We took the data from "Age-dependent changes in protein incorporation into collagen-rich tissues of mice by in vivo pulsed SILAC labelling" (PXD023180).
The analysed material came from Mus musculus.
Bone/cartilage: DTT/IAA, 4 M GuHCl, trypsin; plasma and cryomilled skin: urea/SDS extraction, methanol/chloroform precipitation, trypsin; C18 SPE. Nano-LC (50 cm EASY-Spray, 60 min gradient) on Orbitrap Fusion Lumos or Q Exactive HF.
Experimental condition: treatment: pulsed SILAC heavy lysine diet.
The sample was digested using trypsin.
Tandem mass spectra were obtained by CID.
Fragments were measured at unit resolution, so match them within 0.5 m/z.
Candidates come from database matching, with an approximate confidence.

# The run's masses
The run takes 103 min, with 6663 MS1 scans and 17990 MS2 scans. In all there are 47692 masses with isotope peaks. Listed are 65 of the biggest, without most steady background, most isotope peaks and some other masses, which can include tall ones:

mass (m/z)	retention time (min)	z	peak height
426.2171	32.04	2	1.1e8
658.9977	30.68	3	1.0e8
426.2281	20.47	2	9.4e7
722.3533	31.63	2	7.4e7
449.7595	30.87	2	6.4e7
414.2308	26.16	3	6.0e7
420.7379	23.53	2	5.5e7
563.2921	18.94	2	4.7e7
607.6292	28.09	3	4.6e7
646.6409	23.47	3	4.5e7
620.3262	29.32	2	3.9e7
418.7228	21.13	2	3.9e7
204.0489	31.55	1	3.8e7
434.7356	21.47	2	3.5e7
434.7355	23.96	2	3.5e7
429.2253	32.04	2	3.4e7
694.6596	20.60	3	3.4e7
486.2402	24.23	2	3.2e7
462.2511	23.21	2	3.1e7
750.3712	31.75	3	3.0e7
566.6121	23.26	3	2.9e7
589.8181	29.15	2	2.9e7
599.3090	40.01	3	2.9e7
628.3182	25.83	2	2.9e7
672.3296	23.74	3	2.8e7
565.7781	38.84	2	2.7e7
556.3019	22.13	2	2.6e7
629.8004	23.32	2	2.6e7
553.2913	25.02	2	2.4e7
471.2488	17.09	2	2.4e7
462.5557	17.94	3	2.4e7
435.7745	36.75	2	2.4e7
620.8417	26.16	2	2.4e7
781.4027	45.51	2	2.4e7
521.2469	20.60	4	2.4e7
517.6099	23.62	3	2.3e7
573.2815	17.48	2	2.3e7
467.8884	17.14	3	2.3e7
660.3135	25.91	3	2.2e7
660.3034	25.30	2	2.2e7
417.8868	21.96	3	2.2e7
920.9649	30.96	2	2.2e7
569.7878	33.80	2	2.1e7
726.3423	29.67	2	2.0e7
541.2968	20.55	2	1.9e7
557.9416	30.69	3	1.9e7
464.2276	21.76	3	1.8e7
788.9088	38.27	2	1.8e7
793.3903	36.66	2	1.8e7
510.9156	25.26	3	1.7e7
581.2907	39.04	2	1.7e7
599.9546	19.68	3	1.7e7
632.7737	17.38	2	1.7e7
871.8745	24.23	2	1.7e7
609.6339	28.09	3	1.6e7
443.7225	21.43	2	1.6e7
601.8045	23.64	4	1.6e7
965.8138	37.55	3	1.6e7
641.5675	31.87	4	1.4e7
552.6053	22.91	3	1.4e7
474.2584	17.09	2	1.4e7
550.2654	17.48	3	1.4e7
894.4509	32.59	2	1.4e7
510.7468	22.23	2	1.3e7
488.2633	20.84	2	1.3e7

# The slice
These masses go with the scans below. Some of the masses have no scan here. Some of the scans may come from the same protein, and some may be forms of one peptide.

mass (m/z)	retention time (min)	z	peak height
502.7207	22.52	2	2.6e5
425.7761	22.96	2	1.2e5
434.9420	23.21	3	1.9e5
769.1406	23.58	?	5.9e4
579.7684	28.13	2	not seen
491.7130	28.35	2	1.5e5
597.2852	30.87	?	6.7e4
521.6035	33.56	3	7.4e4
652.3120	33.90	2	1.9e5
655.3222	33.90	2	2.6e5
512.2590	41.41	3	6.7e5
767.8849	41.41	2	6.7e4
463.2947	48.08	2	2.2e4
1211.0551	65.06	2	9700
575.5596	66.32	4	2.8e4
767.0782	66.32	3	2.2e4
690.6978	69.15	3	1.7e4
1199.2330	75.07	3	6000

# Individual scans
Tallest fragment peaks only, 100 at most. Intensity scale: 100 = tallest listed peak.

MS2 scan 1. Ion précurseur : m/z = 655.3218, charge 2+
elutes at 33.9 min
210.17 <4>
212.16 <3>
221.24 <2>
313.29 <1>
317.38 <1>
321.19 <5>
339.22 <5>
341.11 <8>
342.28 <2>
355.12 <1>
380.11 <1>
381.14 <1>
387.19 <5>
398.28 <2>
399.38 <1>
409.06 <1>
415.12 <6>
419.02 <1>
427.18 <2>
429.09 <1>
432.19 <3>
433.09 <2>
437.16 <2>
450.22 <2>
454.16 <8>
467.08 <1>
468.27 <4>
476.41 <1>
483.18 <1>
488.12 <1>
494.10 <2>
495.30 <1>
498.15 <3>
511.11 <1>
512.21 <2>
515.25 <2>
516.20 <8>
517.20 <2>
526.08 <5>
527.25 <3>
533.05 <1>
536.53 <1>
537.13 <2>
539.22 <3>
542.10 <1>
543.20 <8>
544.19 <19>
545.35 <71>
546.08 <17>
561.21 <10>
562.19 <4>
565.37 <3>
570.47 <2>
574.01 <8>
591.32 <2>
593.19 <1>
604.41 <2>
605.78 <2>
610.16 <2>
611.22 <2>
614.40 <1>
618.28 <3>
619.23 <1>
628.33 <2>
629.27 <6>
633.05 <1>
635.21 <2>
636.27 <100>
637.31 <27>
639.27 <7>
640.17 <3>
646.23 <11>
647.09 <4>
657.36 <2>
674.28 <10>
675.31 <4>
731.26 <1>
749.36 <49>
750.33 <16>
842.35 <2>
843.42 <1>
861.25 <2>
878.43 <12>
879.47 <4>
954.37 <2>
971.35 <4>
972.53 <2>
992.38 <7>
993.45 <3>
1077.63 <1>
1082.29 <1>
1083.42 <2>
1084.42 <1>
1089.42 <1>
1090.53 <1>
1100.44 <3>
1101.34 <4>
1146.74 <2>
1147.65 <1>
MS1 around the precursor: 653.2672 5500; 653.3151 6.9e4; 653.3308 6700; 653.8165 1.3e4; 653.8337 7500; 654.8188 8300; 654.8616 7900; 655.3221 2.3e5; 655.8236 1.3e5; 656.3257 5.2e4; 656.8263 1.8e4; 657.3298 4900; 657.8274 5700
Best candidate: YGPNELPAEEGK(+6.02)
Confidence: high
Source protein: Sarcoplasmic/endoplasmic reticulum calcium ATPase 1 (Atp2a1, Q8R429)
Interpreted peaks:
- 210.17: y2
- 339.22: y3
- 468.27: y4
- 539.22: y5
- 636.27: y6
- 749.36: y7
- 878.43: y8
- 992.38: y9
- 545.35: y10++
- 432.19: b4
- 561.21: b5
- 674.28: b6
- 971.35: b9
- 1100.44: b10
- 321.19: y3-H2O
- 450.22: y4-H2O
- 618.28: y6-H2O
- 415.12: b4-NH3
- 543.20: b5-H2O
- 544.19: b5-NH3
- 954.37: b9-NH3
- 562.19: b5 isotope
- 637.31: y6 isotope
- 675.31: b6 isotope
- 750.33: y7 isotope
- 879.47: y8 isotope
- 972.53: b9 isotope
- 993.45: y9 isotope

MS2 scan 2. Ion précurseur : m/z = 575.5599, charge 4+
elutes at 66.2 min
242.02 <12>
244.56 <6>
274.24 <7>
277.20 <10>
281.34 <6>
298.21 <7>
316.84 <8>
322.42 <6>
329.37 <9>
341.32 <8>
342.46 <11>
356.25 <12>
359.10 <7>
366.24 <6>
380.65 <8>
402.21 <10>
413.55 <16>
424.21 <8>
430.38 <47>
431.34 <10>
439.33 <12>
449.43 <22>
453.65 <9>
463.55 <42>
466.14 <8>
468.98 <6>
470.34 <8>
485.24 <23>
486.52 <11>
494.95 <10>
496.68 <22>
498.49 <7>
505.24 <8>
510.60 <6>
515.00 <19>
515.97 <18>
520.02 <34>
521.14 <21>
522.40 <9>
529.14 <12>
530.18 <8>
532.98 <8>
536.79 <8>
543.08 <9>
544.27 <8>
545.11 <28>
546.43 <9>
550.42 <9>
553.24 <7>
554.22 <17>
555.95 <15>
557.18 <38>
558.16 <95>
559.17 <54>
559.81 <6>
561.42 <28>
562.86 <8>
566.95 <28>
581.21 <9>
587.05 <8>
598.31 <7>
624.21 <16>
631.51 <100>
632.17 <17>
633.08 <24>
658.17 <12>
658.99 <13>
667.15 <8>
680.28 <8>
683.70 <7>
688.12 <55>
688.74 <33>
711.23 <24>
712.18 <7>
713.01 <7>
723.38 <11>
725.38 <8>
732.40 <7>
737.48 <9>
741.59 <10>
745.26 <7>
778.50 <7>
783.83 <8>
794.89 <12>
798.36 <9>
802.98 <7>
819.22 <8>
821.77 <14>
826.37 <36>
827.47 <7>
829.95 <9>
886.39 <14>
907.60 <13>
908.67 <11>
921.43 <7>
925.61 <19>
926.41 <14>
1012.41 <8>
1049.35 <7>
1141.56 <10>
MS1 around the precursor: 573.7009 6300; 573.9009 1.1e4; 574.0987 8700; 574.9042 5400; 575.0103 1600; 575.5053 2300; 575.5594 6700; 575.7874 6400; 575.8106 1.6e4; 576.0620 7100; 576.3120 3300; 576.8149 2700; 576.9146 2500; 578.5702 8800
Best candidate: LKGADPEDVITGAFKVLDPEGK
Confidence: high
Source protein: Myosin regulatory light chain 11 (Myl11, P97457)
Interpreted peaks:
- 430.38: y4
- 545.11: y5
- 658.17: y6
- 631.51: y12++
- 688.12: y13++
- 737.48: y14++
- 794.89: y15++
- 242.02: b2
- 485.24: b5
- 711.23: b7
- 356.25: b7++
- 826.37: b8
- 925.61: b9
- 463.55: b9++
- 520.02: b10++
- 821.77: b16++
- 431.34: y4 isotope
- 712.18: b7 isotope
- 827.47: b8 isotope

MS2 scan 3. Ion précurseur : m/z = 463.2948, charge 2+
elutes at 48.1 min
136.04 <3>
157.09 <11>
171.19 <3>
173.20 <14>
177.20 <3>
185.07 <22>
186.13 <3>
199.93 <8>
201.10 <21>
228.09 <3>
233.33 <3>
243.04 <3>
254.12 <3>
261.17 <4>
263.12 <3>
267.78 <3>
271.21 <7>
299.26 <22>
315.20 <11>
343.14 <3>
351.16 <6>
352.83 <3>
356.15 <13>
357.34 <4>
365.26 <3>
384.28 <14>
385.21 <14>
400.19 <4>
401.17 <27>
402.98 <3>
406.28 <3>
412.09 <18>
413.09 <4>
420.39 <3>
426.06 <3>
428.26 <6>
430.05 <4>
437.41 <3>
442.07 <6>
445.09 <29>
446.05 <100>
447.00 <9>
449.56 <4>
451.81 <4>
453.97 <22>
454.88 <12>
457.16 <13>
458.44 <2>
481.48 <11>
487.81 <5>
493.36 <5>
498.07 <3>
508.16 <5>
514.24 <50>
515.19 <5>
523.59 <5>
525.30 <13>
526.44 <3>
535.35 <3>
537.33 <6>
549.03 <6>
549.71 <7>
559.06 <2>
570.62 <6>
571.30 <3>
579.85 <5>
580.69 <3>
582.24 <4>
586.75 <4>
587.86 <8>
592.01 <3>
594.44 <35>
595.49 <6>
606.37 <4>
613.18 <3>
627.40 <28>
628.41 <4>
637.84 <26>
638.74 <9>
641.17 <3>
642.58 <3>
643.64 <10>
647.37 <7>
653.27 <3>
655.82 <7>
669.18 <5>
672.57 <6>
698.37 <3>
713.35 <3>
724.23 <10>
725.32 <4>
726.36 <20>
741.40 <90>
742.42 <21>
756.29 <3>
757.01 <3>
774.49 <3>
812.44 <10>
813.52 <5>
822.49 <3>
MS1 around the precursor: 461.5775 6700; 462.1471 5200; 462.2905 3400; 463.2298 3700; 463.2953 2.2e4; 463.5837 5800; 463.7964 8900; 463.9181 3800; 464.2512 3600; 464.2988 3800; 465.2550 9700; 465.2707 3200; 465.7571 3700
Best candidate: LANILFTK(+6.02)
Confidence: high
Source protein: Retinol dehydrogenase 11 (Rdh11, Q9QYF1)
Interpreted peaks:
- 254.12: y2
- 401.17: y3
- 514.24: y4
- 627.40: y5
- 741.40: y6
- 812.44: y7
- 185.07: b2
- 299.26: b3
- 412.09: b4
- 525.30: b5
- 136.04: y1-NH3
- 157.09: a2
- 271.21: a3
- 413.09: b4 isotope
- 515.19: y4 isotope
- 526.44: b5 isotope
- 628.41: y5 isotope
- 742.42: y6 isotope
- 813.52: y7 isotope

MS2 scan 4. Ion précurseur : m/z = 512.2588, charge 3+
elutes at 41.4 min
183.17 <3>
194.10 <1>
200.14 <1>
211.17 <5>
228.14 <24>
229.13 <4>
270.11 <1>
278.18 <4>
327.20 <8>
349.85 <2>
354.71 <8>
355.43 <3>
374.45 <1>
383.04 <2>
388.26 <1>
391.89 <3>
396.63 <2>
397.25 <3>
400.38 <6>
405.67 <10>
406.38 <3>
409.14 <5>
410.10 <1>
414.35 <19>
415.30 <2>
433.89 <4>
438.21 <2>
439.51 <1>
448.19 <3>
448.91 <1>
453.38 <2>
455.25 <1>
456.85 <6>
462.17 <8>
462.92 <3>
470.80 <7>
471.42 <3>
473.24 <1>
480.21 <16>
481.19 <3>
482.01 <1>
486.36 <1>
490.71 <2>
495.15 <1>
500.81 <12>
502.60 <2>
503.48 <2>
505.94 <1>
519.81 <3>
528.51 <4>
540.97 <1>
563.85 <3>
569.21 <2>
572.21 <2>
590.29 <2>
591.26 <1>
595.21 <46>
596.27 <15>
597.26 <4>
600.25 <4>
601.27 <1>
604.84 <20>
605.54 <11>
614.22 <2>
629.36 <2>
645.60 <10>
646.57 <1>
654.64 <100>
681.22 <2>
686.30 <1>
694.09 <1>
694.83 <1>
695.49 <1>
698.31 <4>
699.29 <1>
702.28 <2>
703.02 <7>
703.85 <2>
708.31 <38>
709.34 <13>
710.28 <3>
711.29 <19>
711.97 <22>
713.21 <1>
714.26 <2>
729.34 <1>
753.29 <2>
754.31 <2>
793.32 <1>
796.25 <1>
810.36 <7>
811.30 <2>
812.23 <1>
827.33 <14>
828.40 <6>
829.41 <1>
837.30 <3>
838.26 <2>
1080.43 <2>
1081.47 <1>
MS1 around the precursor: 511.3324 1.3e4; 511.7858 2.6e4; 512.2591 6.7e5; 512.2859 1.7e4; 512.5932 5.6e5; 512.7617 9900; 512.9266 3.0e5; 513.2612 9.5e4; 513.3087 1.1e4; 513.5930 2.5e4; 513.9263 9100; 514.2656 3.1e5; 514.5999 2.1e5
Best candidate: LNVKNEELDAMMK
Confidence: high
Source protein: Myosin regulatory light chain 11 (Myl11, P97457)
Interpreted peaks:
- 278.18: y2
- 409.14: y3
- 480.21: y4
- 595.21: y5
- 708.31: y6
- 354.71: y6++
- 837.30: y7
- 604.84: y10++
- 654.64: y11++
- 711.29: y12++
- 228.14: b2
- 327.20: b3
- 569.21: b5
- 698.31: b6
- 827.33: b7
- 414.35: b7++
- 470.80: b8++
- 563.85: b10++
- 462.17: y4-H2O
- 211.17: b2-NH3
- 810.36: b7-NH3
- 405.67: b7-NH3++ or b7-H2O++
- 410.10: y3 isotope
- 481.19: y4 isotope
- 596.27: y5 isotope
- 699.29: b6 isotope
- 709.34: y6 isotope
- 811.30: b7-NH3 isotope
- 828.40: b7 isotope
- 838.26: y7 isotope

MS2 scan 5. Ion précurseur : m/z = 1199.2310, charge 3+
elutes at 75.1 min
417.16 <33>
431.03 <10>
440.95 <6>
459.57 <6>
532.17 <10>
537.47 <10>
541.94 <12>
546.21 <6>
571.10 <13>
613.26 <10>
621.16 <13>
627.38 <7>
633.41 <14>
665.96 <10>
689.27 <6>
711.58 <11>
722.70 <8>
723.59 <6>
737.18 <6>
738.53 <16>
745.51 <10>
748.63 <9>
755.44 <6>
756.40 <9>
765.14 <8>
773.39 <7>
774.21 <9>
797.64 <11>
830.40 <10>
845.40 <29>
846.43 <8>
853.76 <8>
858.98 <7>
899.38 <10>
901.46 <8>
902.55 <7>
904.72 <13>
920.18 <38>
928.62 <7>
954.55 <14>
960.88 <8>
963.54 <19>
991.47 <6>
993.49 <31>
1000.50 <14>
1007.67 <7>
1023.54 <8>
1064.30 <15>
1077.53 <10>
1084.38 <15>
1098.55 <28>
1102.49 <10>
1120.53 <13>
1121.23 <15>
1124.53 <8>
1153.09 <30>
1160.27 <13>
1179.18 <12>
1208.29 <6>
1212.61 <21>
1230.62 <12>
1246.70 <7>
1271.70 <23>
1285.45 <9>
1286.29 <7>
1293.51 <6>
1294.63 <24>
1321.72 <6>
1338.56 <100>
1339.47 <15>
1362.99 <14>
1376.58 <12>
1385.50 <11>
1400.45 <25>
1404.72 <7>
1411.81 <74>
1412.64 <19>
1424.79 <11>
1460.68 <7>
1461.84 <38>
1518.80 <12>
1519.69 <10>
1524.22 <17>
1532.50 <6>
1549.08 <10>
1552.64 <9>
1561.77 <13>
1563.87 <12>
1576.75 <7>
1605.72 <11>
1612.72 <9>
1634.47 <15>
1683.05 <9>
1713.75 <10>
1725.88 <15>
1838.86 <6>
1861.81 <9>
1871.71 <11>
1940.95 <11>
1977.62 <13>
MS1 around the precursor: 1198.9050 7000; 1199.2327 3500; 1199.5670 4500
Best candidate: AGAEGSSNVFSMFDQTQIQEFKEAFTVIDQ(+0.98)NR
Confidence: very low
Other contenders: AGAEGSSNVFSMFDQTQIQEFKEAFTVIDQN(+0.98)R [very low]
Source protein: Myosin regulatory light chain 11 (Myl11, P97457), if the peptide is right
Interpreted peaks (first sequence):
- 745.51: y6
- 993.49: y8
- 1321.72: y11
- 1725.88: y14
- 1838.86: y15
- 1098.55: y18++
- 1338.56: y22++
- 1411.81: y23++
- 1461.84: y24++
- 1518.80: y25++
- 1605.72: y27++
- 1634.47: y28++
- 773.39: b9
- 920.18: b10
- 1285.45: b13
- 1400.45: b14
- 1532.50: b28++
- 532.17: a7
- 1064.30: y9 or b20++
- 1286.29: b13 isotope

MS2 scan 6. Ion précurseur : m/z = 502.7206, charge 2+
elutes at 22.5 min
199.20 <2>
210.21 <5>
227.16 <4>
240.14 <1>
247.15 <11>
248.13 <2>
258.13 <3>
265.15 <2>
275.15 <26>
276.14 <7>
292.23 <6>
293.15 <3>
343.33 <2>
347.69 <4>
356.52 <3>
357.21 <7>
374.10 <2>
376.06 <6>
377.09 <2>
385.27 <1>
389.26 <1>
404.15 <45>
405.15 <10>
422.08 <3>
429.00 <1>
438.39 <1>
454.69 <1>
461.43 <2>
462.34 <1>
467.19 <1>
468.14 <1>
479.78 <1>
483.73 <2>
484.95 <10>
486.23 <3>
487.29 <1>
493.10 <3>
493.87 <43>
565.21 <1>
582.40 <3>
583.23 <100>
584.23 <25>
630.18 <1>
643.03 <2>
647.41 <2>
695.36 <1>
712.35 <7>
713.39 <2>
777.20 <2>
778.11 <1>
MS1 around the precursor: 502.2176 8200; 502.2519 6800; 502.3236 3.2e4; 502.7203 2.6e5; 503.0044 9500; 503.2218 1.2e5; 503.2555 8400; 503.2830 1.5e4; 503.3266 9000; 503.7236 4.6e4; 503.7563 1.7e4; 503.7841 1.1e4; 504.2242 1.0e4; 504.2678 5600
Best candidate: EYEPEM(+15.99)GK(+6.02)
Confidence: high
Source protein: Sarcoplasmic/endoplasmic reticulum calcium ATPase 1 (Atp2a1, Q8R429) (or a close relative)
Interpreted peaks:
- 210.21: y2
- 357.21: y3
- 486.23: y4
- 583.23: y5
- 292.23: y5++
- 712.35: y6
- 293.15: b2
- 422.08: b3
- 347.69: y6-H2O++
- 275.15: b2-H2O
- 404.15: b3-H2O
- 777.20: b6-H2O
- 265.15: a2
- 493.87: parent-H2O++
- 405.15: b3-H2O isotope
- 487.29: y4 isotope
- 584.23: y5 isotope
- 713.39: y6 isotope
- 778.11: b6-H2O isotope

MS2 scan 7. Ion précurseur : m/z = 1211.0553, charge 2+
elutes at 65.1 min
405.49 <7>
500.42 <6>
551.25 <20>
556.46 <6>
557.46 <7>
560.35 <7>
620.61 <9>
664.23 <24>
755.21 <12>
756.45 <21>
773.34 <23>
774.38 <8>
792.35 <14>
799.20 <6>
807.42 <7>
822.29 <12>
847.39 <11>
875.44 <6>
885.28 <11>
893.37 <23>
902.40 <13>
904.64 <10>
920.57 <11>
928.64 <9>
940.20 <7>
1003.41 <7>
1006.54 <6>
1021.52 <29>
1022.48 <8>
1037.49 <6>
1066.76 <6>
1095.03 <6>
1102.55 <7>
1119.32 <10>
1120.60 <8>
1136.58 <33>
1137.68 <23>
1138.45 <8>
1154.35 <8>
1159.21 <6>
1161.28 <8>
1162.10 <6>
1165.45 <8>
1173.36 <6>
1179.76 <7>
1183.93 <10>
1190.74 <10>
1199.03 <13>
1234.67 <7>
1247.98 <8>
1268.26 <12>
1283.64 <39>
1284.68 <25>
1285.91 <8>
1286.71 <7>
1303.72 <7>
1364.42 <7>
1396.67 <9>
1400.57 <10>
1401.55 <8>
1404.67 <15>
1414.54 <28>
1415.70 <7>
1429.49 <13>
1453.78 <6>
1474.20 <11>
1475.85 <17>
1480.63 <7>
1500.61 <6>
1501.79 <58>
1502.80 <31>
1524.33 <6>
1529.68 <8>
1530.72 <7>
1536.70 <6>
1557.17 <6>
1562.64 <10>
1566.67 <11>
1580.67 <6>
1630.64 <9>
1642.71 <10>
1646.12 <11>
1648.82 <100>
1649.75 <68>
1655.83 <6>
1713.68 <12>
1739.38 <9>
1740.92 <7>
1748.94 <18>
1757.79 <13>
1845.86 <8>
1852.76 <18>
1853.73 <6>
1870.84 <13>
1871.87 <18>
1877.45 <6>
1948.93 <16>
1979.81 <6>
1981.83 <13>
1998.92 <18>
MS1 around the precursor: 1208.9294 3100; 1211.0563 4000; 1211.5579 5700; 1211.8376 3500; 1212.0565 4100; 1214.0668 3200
Best candidate: AGAEGSSNVFSMFDQTQIQEFK
Confidence: high
Source protein: Myosin regulatory light chain 11 (Myl11, P97457)
Interpreted peaks:
- 551.25: y4
- 664.23: y5
- 792.35: y6
- 893.37: y7
- 1021.52: y8
- 1136.58: y9
- 1283.64: y10
- 1414.54: y11
- 1501.79: y12
- 1648.82: y13
- 1948.93: y16
- 560.35: b7
- 773.34: b9
- 1400.57: b14
- 1757.79: b17
- 1870.84: b18
- 1998.92: b19
- 875.44: y7-H2O
- 1396.67: y11-H2O
- 1102.55: y19-H2O++
- 756.45: b9-NH3
- 902.40: b10-H2O
- 1852.76: b18-H2O
- 1981.83: b19-NH3
- 1500.61: a15
- 1022.48: y8 isotope
- 1137.68: y9 isotope
- 1284.68: y10 isotope
- 1401.55: b14 isotope
- 1415.70: y11 isotope
- 1502.80: y12 isotope
- 1649.75: y13 isotope
- 1871.87: b18 isotope

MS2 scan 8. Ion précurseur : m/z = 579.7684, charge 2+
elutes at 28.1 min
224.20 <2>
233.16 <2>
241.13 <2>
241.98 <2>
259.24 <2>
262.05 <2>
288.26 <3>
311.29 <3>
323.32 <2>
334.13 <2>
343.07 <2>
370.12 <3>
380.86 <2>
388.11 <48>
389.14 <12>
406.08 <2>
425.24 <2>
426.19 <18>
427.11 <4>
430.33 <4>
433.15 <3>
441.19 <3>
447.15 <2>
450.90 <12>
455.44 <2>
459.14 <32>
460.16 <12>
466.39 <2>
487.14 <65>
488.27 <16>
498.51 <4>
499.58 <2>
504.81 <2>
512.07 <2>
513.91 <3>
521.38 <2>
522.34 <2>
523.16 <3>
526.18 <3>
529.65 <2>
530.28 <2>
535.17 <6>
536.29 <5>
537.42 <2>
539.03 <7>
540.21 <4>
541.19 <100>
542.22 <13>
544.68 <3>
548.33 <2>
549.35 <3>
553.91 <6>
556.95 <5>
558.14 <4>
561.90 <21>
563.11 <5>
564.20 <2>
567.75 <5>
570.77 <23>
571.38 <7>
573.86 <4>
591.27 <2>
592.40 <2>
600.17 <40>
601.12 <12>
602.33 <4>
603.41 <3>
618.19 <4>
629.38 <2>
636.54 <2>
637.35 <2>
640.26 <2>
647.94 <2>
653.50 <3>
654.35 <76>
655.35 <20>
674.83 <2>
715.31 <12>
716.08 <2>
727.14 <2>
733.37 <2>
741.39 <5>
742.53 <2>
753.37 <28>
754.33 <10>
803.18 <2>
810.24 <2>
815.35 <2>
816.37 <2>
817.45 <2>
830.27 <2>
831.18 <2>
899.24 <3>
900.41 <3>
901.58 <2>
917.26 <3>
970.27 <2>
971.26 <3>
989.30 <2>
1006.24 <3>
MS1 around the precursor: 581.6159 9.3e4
Best candidate: EEM(+15.99)VLDDSAK(+6.02)
Confidence: high
Source protein: Sarcoplasmic/endoplasmic reticulum calcium ATPase 1 (Atp2a1, Q8R429)
Interpreted peaks:
- 311.29: y3
- 426.19: y4
- 541.19: y5
- 654.35: y6
- 753.37: y7
- 900.41: y8
- 450.90: y8++
- 618.19: b5
- 733.37: b6
- 1006.24: b9
- 523.16: y5-H2O
- 637.35: y6-NH3
- 388.11: b3-H2O
- 487.14: b4-H2O
- 600.17: b5-H2O
- 715.31: b6-H2O
- 830.27: b7-H2O
- 917.26: b8-H2O
- 570.77: parent-H2O++
- 389.14: b3-H2O isotope
- 427.11: y4 isotope
- 488.27: b4-H2O isotope
- 542.22: y5 isotope
- 601.12: b5-H2O isotope
- 655.35: y6 isotope
- 754.33: y7 isotope
- 901.58: y8 isotope

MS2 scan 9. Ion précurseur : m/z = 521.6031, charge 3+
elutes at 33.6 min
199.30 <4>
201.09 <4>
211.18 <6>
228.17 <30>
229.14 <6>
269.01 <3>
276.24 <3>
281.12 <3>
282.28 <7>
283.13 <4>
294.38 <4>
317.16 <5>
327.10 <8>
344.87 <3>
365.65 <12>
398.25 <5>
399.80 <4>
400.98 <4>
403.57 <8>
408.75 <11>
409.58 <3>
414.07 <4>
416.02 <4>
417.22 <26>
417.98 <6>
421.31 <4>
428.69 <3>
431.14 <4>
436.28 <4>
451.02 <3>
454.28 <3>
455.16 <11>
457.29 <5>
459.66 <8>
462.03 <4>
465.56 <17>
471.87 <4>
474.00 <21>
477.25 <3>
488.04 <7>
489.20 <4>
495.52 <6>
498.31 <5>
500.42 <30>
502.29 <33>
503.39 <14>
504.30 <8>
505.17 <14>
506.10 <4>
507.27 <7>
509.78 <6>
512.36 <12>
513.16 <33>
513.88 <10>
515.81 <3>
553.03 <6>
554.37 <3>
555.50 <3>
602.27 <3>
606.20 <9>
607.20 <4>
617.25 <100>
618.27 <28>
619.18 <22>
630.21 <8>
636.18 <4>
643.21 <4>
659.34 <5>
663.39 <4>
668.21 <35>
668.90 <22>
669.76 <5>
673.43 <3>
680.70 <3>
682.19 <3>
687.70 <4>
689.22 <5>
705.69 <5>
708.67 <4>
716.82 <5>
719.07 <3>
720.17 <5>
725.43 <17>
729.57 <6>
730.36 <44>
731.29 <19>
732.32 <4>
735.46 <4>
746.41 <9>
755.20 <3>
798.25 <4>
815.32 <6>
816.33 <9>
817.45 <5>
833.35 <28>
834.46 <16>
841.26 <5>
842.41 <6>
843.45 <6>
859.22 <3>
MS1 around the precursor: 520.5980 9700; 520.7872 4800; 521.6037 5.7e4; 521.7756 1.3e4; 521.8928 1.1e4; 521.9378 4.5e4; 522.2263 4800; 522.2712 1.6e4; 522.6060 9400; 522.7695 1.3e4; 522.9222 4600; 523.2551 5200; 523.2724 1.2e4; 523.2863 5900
Compared with scan 4, the neutral mass is about 28.03 Da heavier. Shared peaks include scan 4's b2 and b3. Shifted by that mass, divided by the ion's charge: scan 4's y11++ to 668.21, y12++ to 725.43.
Best candidate: LNVK(+6.02)NEELDAMM(+15.99)K(+6.02)
Confidence: medium
Other contenders: LNVK(+6.02)NEELDAM(+15.99)MK(+6.02) [very low]
Source protein: Myosin regulatory light chain 11 (Myl11, P97457)
Interpreted peaks (first sequence):
- 431.14: y3
- 502.29: y4
- 617.25: y5
- 730.36: y6
- 365.65: y6++
- 668.21: y11++
- 725.43: y12++
- 228.17: b2
- 327.10: b3
- 833.35: b7
- 417.22: b7++
- 474.00: b8++
- 503.39: y4 isotope
- 618.27: y5 isotope
- 731.29: y6 isotope
- 834.46: b7 isotope

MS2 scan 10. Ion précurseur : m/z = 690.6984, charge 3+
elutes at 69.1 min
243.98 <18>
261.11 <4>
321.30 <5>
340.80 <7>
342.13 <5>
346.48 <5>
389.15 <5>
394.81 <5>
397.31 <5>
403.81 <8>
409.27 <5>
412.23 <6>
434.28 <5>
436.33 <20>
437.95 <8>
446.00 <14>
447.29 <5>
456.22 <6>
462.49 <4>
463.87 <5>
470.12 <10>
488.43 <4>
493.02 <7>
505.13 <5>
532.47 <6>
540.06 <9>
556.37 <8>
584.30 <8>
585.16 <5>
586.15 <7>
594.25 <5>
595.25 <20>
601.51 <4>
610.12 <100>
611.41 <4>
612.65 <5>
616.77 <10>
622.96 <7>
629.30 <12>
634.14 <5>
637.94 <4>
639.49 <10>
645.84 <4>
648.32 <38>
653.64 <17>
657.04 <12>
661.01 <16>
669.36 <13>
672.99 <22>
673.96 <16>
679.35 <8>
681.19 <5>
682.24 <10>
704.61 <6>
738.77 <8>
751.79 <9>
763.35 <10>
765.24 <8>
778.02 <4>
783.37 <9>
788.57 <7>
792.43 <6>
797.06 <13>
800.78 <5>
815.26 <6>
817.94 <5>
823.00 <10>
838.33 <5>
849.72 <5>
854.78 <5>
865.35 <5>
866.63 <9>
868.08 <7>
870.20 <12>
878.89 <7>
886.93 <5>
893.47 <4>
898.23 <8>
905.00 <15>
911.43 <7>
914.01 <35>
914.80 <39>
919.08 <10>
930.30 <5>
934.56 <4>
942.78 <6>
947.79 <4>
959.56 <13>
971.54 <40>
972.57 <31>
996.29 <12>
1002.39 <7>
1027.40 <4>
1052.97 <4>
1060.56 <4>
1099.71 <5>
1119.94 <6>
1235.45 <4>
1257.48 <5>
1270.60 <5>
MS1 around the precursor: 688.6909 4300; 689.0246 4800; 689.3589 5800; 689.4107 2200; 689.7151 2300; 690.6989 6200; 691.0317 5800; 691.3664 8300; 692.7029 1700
Best candidate: GADPEDVITGAFK(+6.02)VLDPEGK(+6.02)
Confidence: high
Source protein: Myosin regulatory light chain 11 (Myl11, P97457)
Interpreted peaks:
- 436.33: y4
- 763.35: y7
- 865.35: y16++
- 914.01: y17++
- 610.12: y17+++
- 971.54: y18++
- 648.32: y18+++
- 243.98: b3
- 470.12: b5
- 797.06: b8
- 898.23: b9
- 817.94: b16++
- 866.63: b17++
- 959.56: b19++
- 905.00: y17-H2O++
- 751.79: b15-NH3++ or b15-H2O++

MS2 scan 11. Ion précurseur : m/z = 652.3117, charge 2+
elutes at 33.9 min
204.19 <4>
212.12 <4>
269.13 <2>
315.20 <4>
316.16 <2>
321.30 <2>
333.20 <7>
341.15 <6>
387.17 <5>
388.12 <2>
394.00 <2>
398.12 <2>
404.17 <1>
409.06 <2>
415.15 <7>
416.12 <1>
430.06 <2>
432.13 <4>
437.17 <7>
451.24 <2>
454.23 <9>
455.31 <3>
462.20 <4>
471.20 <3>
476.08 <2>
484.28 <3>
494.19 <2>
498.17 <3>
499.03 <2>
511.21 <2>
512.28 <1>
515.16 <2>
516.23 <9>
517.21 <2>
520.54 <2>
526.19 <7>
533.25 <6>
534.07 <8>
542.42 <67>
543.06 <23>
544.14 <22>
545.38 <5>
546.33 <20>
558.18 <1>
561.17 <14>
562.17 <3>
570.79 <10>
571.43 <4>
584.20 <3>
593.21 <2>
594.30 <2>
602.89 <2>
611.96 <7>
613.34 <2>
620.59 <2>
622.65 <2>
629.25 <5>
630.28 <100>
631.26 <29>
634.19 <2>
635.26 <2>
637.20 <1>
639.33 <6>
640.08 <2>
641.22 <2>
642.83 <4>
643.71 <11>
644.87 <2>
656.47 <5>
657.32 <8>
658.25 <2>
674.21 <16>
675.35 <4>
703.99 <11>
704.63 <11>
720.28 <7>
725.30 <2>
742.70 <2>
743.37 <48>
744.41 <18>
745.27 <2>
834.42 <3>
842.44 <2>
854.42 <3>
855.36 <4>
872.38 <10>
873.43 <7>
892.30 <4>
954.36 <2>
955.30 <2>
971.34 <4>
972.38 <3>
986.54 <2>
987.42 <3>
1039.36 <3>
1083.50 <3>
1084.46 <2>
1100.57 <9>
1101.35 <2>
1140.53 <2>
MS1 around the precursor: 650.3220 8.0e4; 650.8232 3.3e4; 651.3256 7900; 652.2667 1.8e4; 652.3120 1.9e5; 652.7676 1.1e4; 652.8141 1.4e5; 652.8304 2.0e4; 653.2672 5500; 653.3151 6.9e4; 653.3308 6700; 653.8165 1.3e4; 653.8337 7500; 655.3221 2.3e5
Compared with scan 1, this peptide measures about 6.02 Da lighter. Recurring here: that scan's b4, b5, b6, b9 and b10. Shifted by that mass: that scan's y2 to 204.19, y3 to 333.20, y4 to 462.20, y6 to 630.28, y7 to 743.37.
Best candidate: YGPNELPAEEGK
Confidence: high
Source protein: Sarcoplasmic/endoplasmic reticulum calcium ATPase 1 (Atp2a1, Q8R429)
Interpreted peaks:
- 204.19: y2
- 333.20: y3
- 462.20: y4
- 630.28: y6
- 743.37: y7
- 872.38: y8
- 986.54: y9
- 542.42: y10++
- 570.79: y11++
- 432.13: b4
- 561.17: b5
- 674.21: b6
- 971.34: b9
- 1100.57: b10
- 315.20: y3-H2O
- 515.16: y5-H2O
- 516.23: y5-NH3
- 725.30: y7-H2O
- 854.42: y8-H2O
- 855.36: y8-NH3
- 415.15: b4-NH3
- 543.06: b5-H2O
- 657.32: b6-NH3
- 416.12: b4-NH3 isotope
- 517.21: y5-NH3 isotope
- 562.17: b5 isotope
- 631.26: y6 isotope
- 658.25: b6-NH3 isotope
- 675.35: b6 isotope
- 744.41: y7 isotope
- 873.43: y8 isotope
- 972.38: b9 isotope

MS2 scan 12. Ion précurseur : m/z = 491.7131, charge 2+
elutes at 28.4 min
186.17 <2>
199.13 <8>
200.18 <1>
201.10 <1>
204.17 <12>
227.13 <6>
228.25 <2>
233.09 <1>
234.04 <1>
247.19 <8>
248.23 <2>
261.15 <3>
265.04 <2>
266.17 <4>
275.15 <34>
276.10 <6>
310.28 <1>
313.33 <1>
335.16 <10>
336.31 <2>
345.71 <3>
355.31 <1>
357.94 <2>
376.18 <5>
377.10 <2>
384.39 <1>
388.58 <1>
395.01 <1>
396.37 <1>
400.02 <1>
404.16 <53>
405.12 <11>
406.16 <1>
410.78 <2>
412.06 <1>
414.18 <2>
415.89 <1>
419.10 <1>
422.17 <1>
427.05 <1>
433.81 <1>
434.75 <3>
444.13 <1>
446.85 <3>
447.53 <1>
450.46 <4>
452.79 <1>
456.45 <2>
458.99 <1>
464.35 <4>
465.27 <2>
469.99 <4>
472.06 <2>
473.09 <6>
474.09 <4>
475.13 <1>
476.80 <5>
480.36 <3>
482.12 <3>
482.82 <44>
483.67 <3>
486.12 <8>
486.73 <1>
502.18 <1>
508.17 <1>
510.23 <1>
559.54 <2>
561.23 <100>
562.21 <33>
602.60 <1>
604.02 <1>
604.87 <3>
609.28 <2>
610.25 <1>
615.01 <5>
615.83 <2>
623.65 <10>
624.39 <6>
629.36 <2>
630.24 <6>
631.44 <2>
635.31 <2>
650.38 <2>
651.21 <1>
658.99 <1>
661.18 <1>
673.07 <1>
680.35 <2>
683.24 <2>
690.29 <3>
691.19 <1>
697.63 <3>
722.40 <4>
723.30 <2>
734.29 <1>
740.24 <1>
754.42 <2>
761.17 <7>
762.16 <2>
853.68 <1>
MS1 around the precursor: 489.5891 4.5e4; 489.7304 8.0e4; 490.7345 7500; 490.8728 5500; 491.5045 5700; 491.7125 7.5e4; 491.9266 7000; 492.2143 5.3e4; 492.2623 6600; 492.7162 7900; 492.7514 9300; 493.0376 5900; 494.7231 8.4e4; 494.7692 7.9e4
Compared with scan 6, this peptide measures about 22.01 Da lighter. Shifted by that mass: that scan's y3 to 335.16, y4 to 464.35, y5 to 561.23, y6 to 690.29.
Best candidate: EYEPEMGK
Confidence: high
Source protein: Sarcoplasmic/endoplasmic reticulum calcium ATPase 1 (Atp2a1, Q8R429) (or a close relative)
Interpreted peaks:
- 204.17: y2
- 335.16: y3
- 464.35: y4
- 561.23: y5
- 690.29: y6
- 275.15: b2-H2O
- 404.16: b3-H2O
- 630.24: b5-H2O
- 482.82: parent-H2O++
- 405.12: b3-H2O isotope
- 465.27: y4 isotope
- 562.21: y5 isotope
- 691.19: y6 isotope

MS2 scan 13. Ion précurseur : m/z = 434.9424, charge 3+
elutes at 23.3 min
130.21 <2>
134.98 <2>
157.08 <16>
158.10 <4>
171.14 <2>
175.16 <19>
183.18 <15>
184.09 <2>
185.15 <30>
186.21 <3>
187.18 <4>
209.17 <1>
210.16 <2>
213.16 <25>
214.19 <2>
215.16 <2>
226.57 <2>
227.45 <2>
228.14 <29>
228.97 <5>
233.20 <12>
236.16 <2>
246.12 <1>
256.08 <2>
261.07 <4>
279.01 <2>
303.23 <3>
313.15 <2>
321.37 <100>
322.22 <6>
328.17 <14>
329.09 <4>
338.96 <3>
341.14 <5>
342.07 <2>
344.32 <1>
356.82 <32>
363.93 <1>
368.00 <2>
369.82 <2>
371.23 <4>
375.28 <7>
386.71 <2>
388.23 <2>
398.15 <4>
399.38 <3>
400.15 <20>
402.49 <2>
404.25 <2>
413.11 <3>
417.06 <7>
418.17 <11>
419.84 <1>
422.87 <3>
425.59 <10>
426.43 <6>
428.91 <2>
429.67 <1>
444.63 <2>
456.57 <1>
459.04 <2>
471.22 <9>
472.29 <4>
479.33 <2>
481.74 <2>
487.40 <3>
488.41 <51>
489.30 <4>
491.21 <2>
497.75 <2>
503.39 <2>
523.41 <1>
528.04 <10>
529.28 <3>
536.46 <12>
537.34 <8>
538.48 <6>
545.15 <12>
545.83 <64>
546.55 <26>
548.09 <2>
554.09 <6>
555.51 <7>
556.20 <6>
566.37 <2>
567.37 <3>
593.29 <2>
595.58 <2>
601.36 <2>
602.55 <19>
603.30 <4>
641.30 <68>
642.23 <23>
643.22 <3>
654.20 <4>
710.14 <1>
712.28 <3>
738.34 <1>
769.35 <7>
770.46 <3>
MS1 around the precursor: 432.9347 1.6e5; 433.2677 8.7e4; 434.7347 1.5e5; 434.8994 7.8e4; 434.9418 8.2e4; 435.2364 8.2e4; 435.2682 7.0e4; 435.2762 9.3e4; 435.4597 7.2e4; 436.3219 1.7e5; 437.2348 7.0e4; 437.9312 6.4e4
Best candidate: VLDPEGK(+6.02)GTIK(+6.02)K(+6.02)
Confidence: fairly high
Source protein: Myosin regulatory light chain 11 (Myl11, P97457)
Interpreted peaks:
- 400.15: y3
- 488.41: y9++
- 545.83: y10++
- 602.55: y11++
- 213.16: b2
- 328.17: b3
- 185.15: a2

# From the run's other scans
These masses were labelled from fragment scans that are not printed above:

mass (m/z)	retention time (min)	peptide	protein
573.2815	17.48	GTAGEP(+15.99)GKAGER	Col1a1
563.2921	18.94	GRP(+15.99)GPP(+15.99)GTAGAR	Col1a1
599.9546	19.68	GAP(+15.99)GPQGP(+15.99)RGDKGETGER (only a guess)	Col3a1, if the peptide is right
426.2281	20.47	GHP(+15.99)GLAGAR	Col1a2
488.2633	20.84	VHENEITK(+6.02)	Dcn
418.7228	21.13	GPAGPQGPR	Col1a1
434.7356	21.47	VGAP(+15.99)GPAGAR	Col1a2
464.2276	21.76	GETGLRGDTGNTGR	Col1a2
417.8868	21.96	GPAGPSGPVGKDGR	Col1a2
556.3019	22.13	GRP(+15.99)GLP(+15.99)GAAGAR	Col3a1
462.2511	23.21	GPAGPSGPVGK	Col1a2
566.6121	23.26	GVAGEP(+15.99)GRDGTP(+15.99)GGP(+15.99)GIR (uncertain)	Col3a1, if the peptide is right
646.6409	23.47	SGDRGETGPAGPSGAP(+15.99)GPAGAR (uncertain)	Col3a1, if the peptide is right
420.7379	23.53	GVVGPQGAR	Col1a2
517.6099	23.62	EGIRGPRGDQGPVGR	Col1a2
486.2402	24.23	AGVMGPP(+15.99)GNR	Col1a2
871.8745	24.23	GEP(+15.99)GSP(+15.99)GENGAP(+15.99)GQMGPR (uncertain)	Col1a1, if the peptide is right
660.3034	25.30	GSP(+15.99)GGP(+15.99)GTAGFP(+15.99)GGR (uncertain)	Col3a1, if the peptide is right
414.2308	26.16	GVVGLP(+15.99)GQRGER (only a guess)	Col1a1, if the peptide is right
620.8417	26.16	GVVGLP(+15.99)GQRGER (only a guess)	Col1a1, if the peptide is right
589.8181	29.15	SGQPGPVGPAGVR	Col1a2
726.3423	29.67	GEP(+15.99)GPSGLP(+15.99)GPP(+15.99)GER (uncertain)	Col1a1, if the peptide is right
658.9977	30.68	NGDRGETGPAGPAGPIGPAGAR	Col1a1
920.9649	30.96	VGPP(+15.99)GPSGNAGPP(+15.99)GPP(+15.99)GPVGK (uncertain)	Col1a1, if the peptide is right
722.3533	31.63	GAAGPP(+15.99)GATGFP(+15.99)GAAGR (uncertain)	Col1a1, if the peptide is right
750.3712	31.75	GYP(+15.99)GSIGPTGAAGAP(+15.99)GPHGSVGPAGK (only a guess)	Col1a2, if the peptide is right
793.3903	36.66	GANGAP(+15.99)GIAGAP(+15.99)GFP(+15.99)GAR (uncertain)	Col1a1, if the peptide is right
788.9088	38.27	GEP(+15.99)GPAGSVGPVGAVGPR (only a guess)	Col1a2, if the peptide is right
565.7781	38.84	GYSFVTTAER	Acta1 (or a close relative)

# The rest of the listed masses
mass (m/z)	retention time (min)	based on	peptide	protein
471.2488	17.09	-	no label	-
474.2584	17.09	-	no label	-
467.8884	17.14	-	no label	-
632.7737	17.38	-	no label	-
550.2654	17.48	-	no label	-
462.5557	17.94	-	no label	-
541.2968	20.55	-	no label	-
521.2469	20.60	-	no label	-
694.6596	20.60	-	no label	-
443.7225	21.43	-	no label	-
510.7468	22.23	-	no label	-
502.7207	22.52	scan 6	EYEPEM(+15.99)GK(+6.02)	Atp2a1 (or a close relative)
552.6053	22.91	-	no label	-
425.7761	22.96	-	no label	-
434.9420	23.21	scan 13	VLDPEGK(+6.02)GTIK(+6.02)K(+6.02)	Myl11
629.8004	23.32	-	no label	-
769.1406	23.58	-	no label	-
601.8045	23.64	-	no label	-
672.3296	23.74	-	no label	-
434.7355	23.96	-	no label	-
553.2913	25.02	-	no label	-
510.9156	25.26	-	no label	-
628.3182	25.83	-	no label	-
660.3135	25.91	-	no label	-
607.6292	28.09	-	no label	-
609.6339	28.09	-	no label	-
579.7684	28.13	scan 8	EEM(+15.99)VLDDSAK(+6.02)	Atp2a1
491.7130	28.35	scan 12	EYEPEMGK	Atp2a1 (or a close relative)
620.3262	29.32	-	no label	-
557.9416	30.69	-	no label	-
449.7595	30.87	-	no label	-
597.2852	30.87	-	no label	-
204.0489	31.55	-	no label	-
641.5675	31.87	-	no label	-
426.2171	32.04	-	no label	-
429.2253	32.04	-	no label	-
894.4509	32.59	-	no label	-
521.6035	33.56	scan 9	LNVK(+6.02)NEELDAMM(+15.99)K(+6.02) (site uncertain)	Myl11
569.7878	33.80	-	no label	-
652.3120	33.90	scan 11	YGPNELPAEEGK	Atp2a1
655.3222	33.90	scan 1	YGPNELPAEEGK(+6.02)	Atp2a1
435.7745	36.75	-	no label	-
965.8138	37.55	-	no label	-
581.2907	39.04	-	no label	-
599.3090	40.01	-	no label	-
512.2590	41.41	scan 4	LNVKNEELDAMMK	Myl11
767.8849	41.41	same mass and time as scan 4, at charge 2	LNVKNEELDAMMK	Myl11
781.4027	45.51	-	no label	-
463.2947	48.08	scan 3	LANILFTK(+6.02)	Rdh11
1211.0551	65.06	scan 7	AGAEGSSNVFSMFDQTQIQEFK	Myl11
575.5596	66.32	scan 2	LKGADPEDVITGAFKVLDPEGK	Myl11
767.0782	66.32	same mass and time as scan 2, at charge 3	LKGADPEDVITGAFKVLDPEGK	Myl11
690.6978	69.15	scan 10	GADPEDVITGAFK(+6.02)VLDPEGK(+6.02)	Myl11
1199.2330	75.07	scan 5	AGAEGSSNVFSMFDQTQIQEFKEAFTVIDQ(+0.98)NR (only a guess)	Myl11, if the peptide is right

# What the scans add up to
- Scans 1, 6, 8, 11 and 12: 3 peptides of Sarcoplasmic/endoplasmic reticulum calcium ATPase 1 (Atp2a1, Q8R429). These scans cover residues 36-47, 121-128 and 574-583 of its 994 residues. 1 of the peptides could also come from a close relative.
- Scans 2, 4, 7, 9, 10 and 13: 5 peptides of Myosin regulatory light chain 11 (Myl11, P97457). These scans cover residues 10-31, 60-72 and 91-117 of its 169 residues. Scan 5 may belong here too.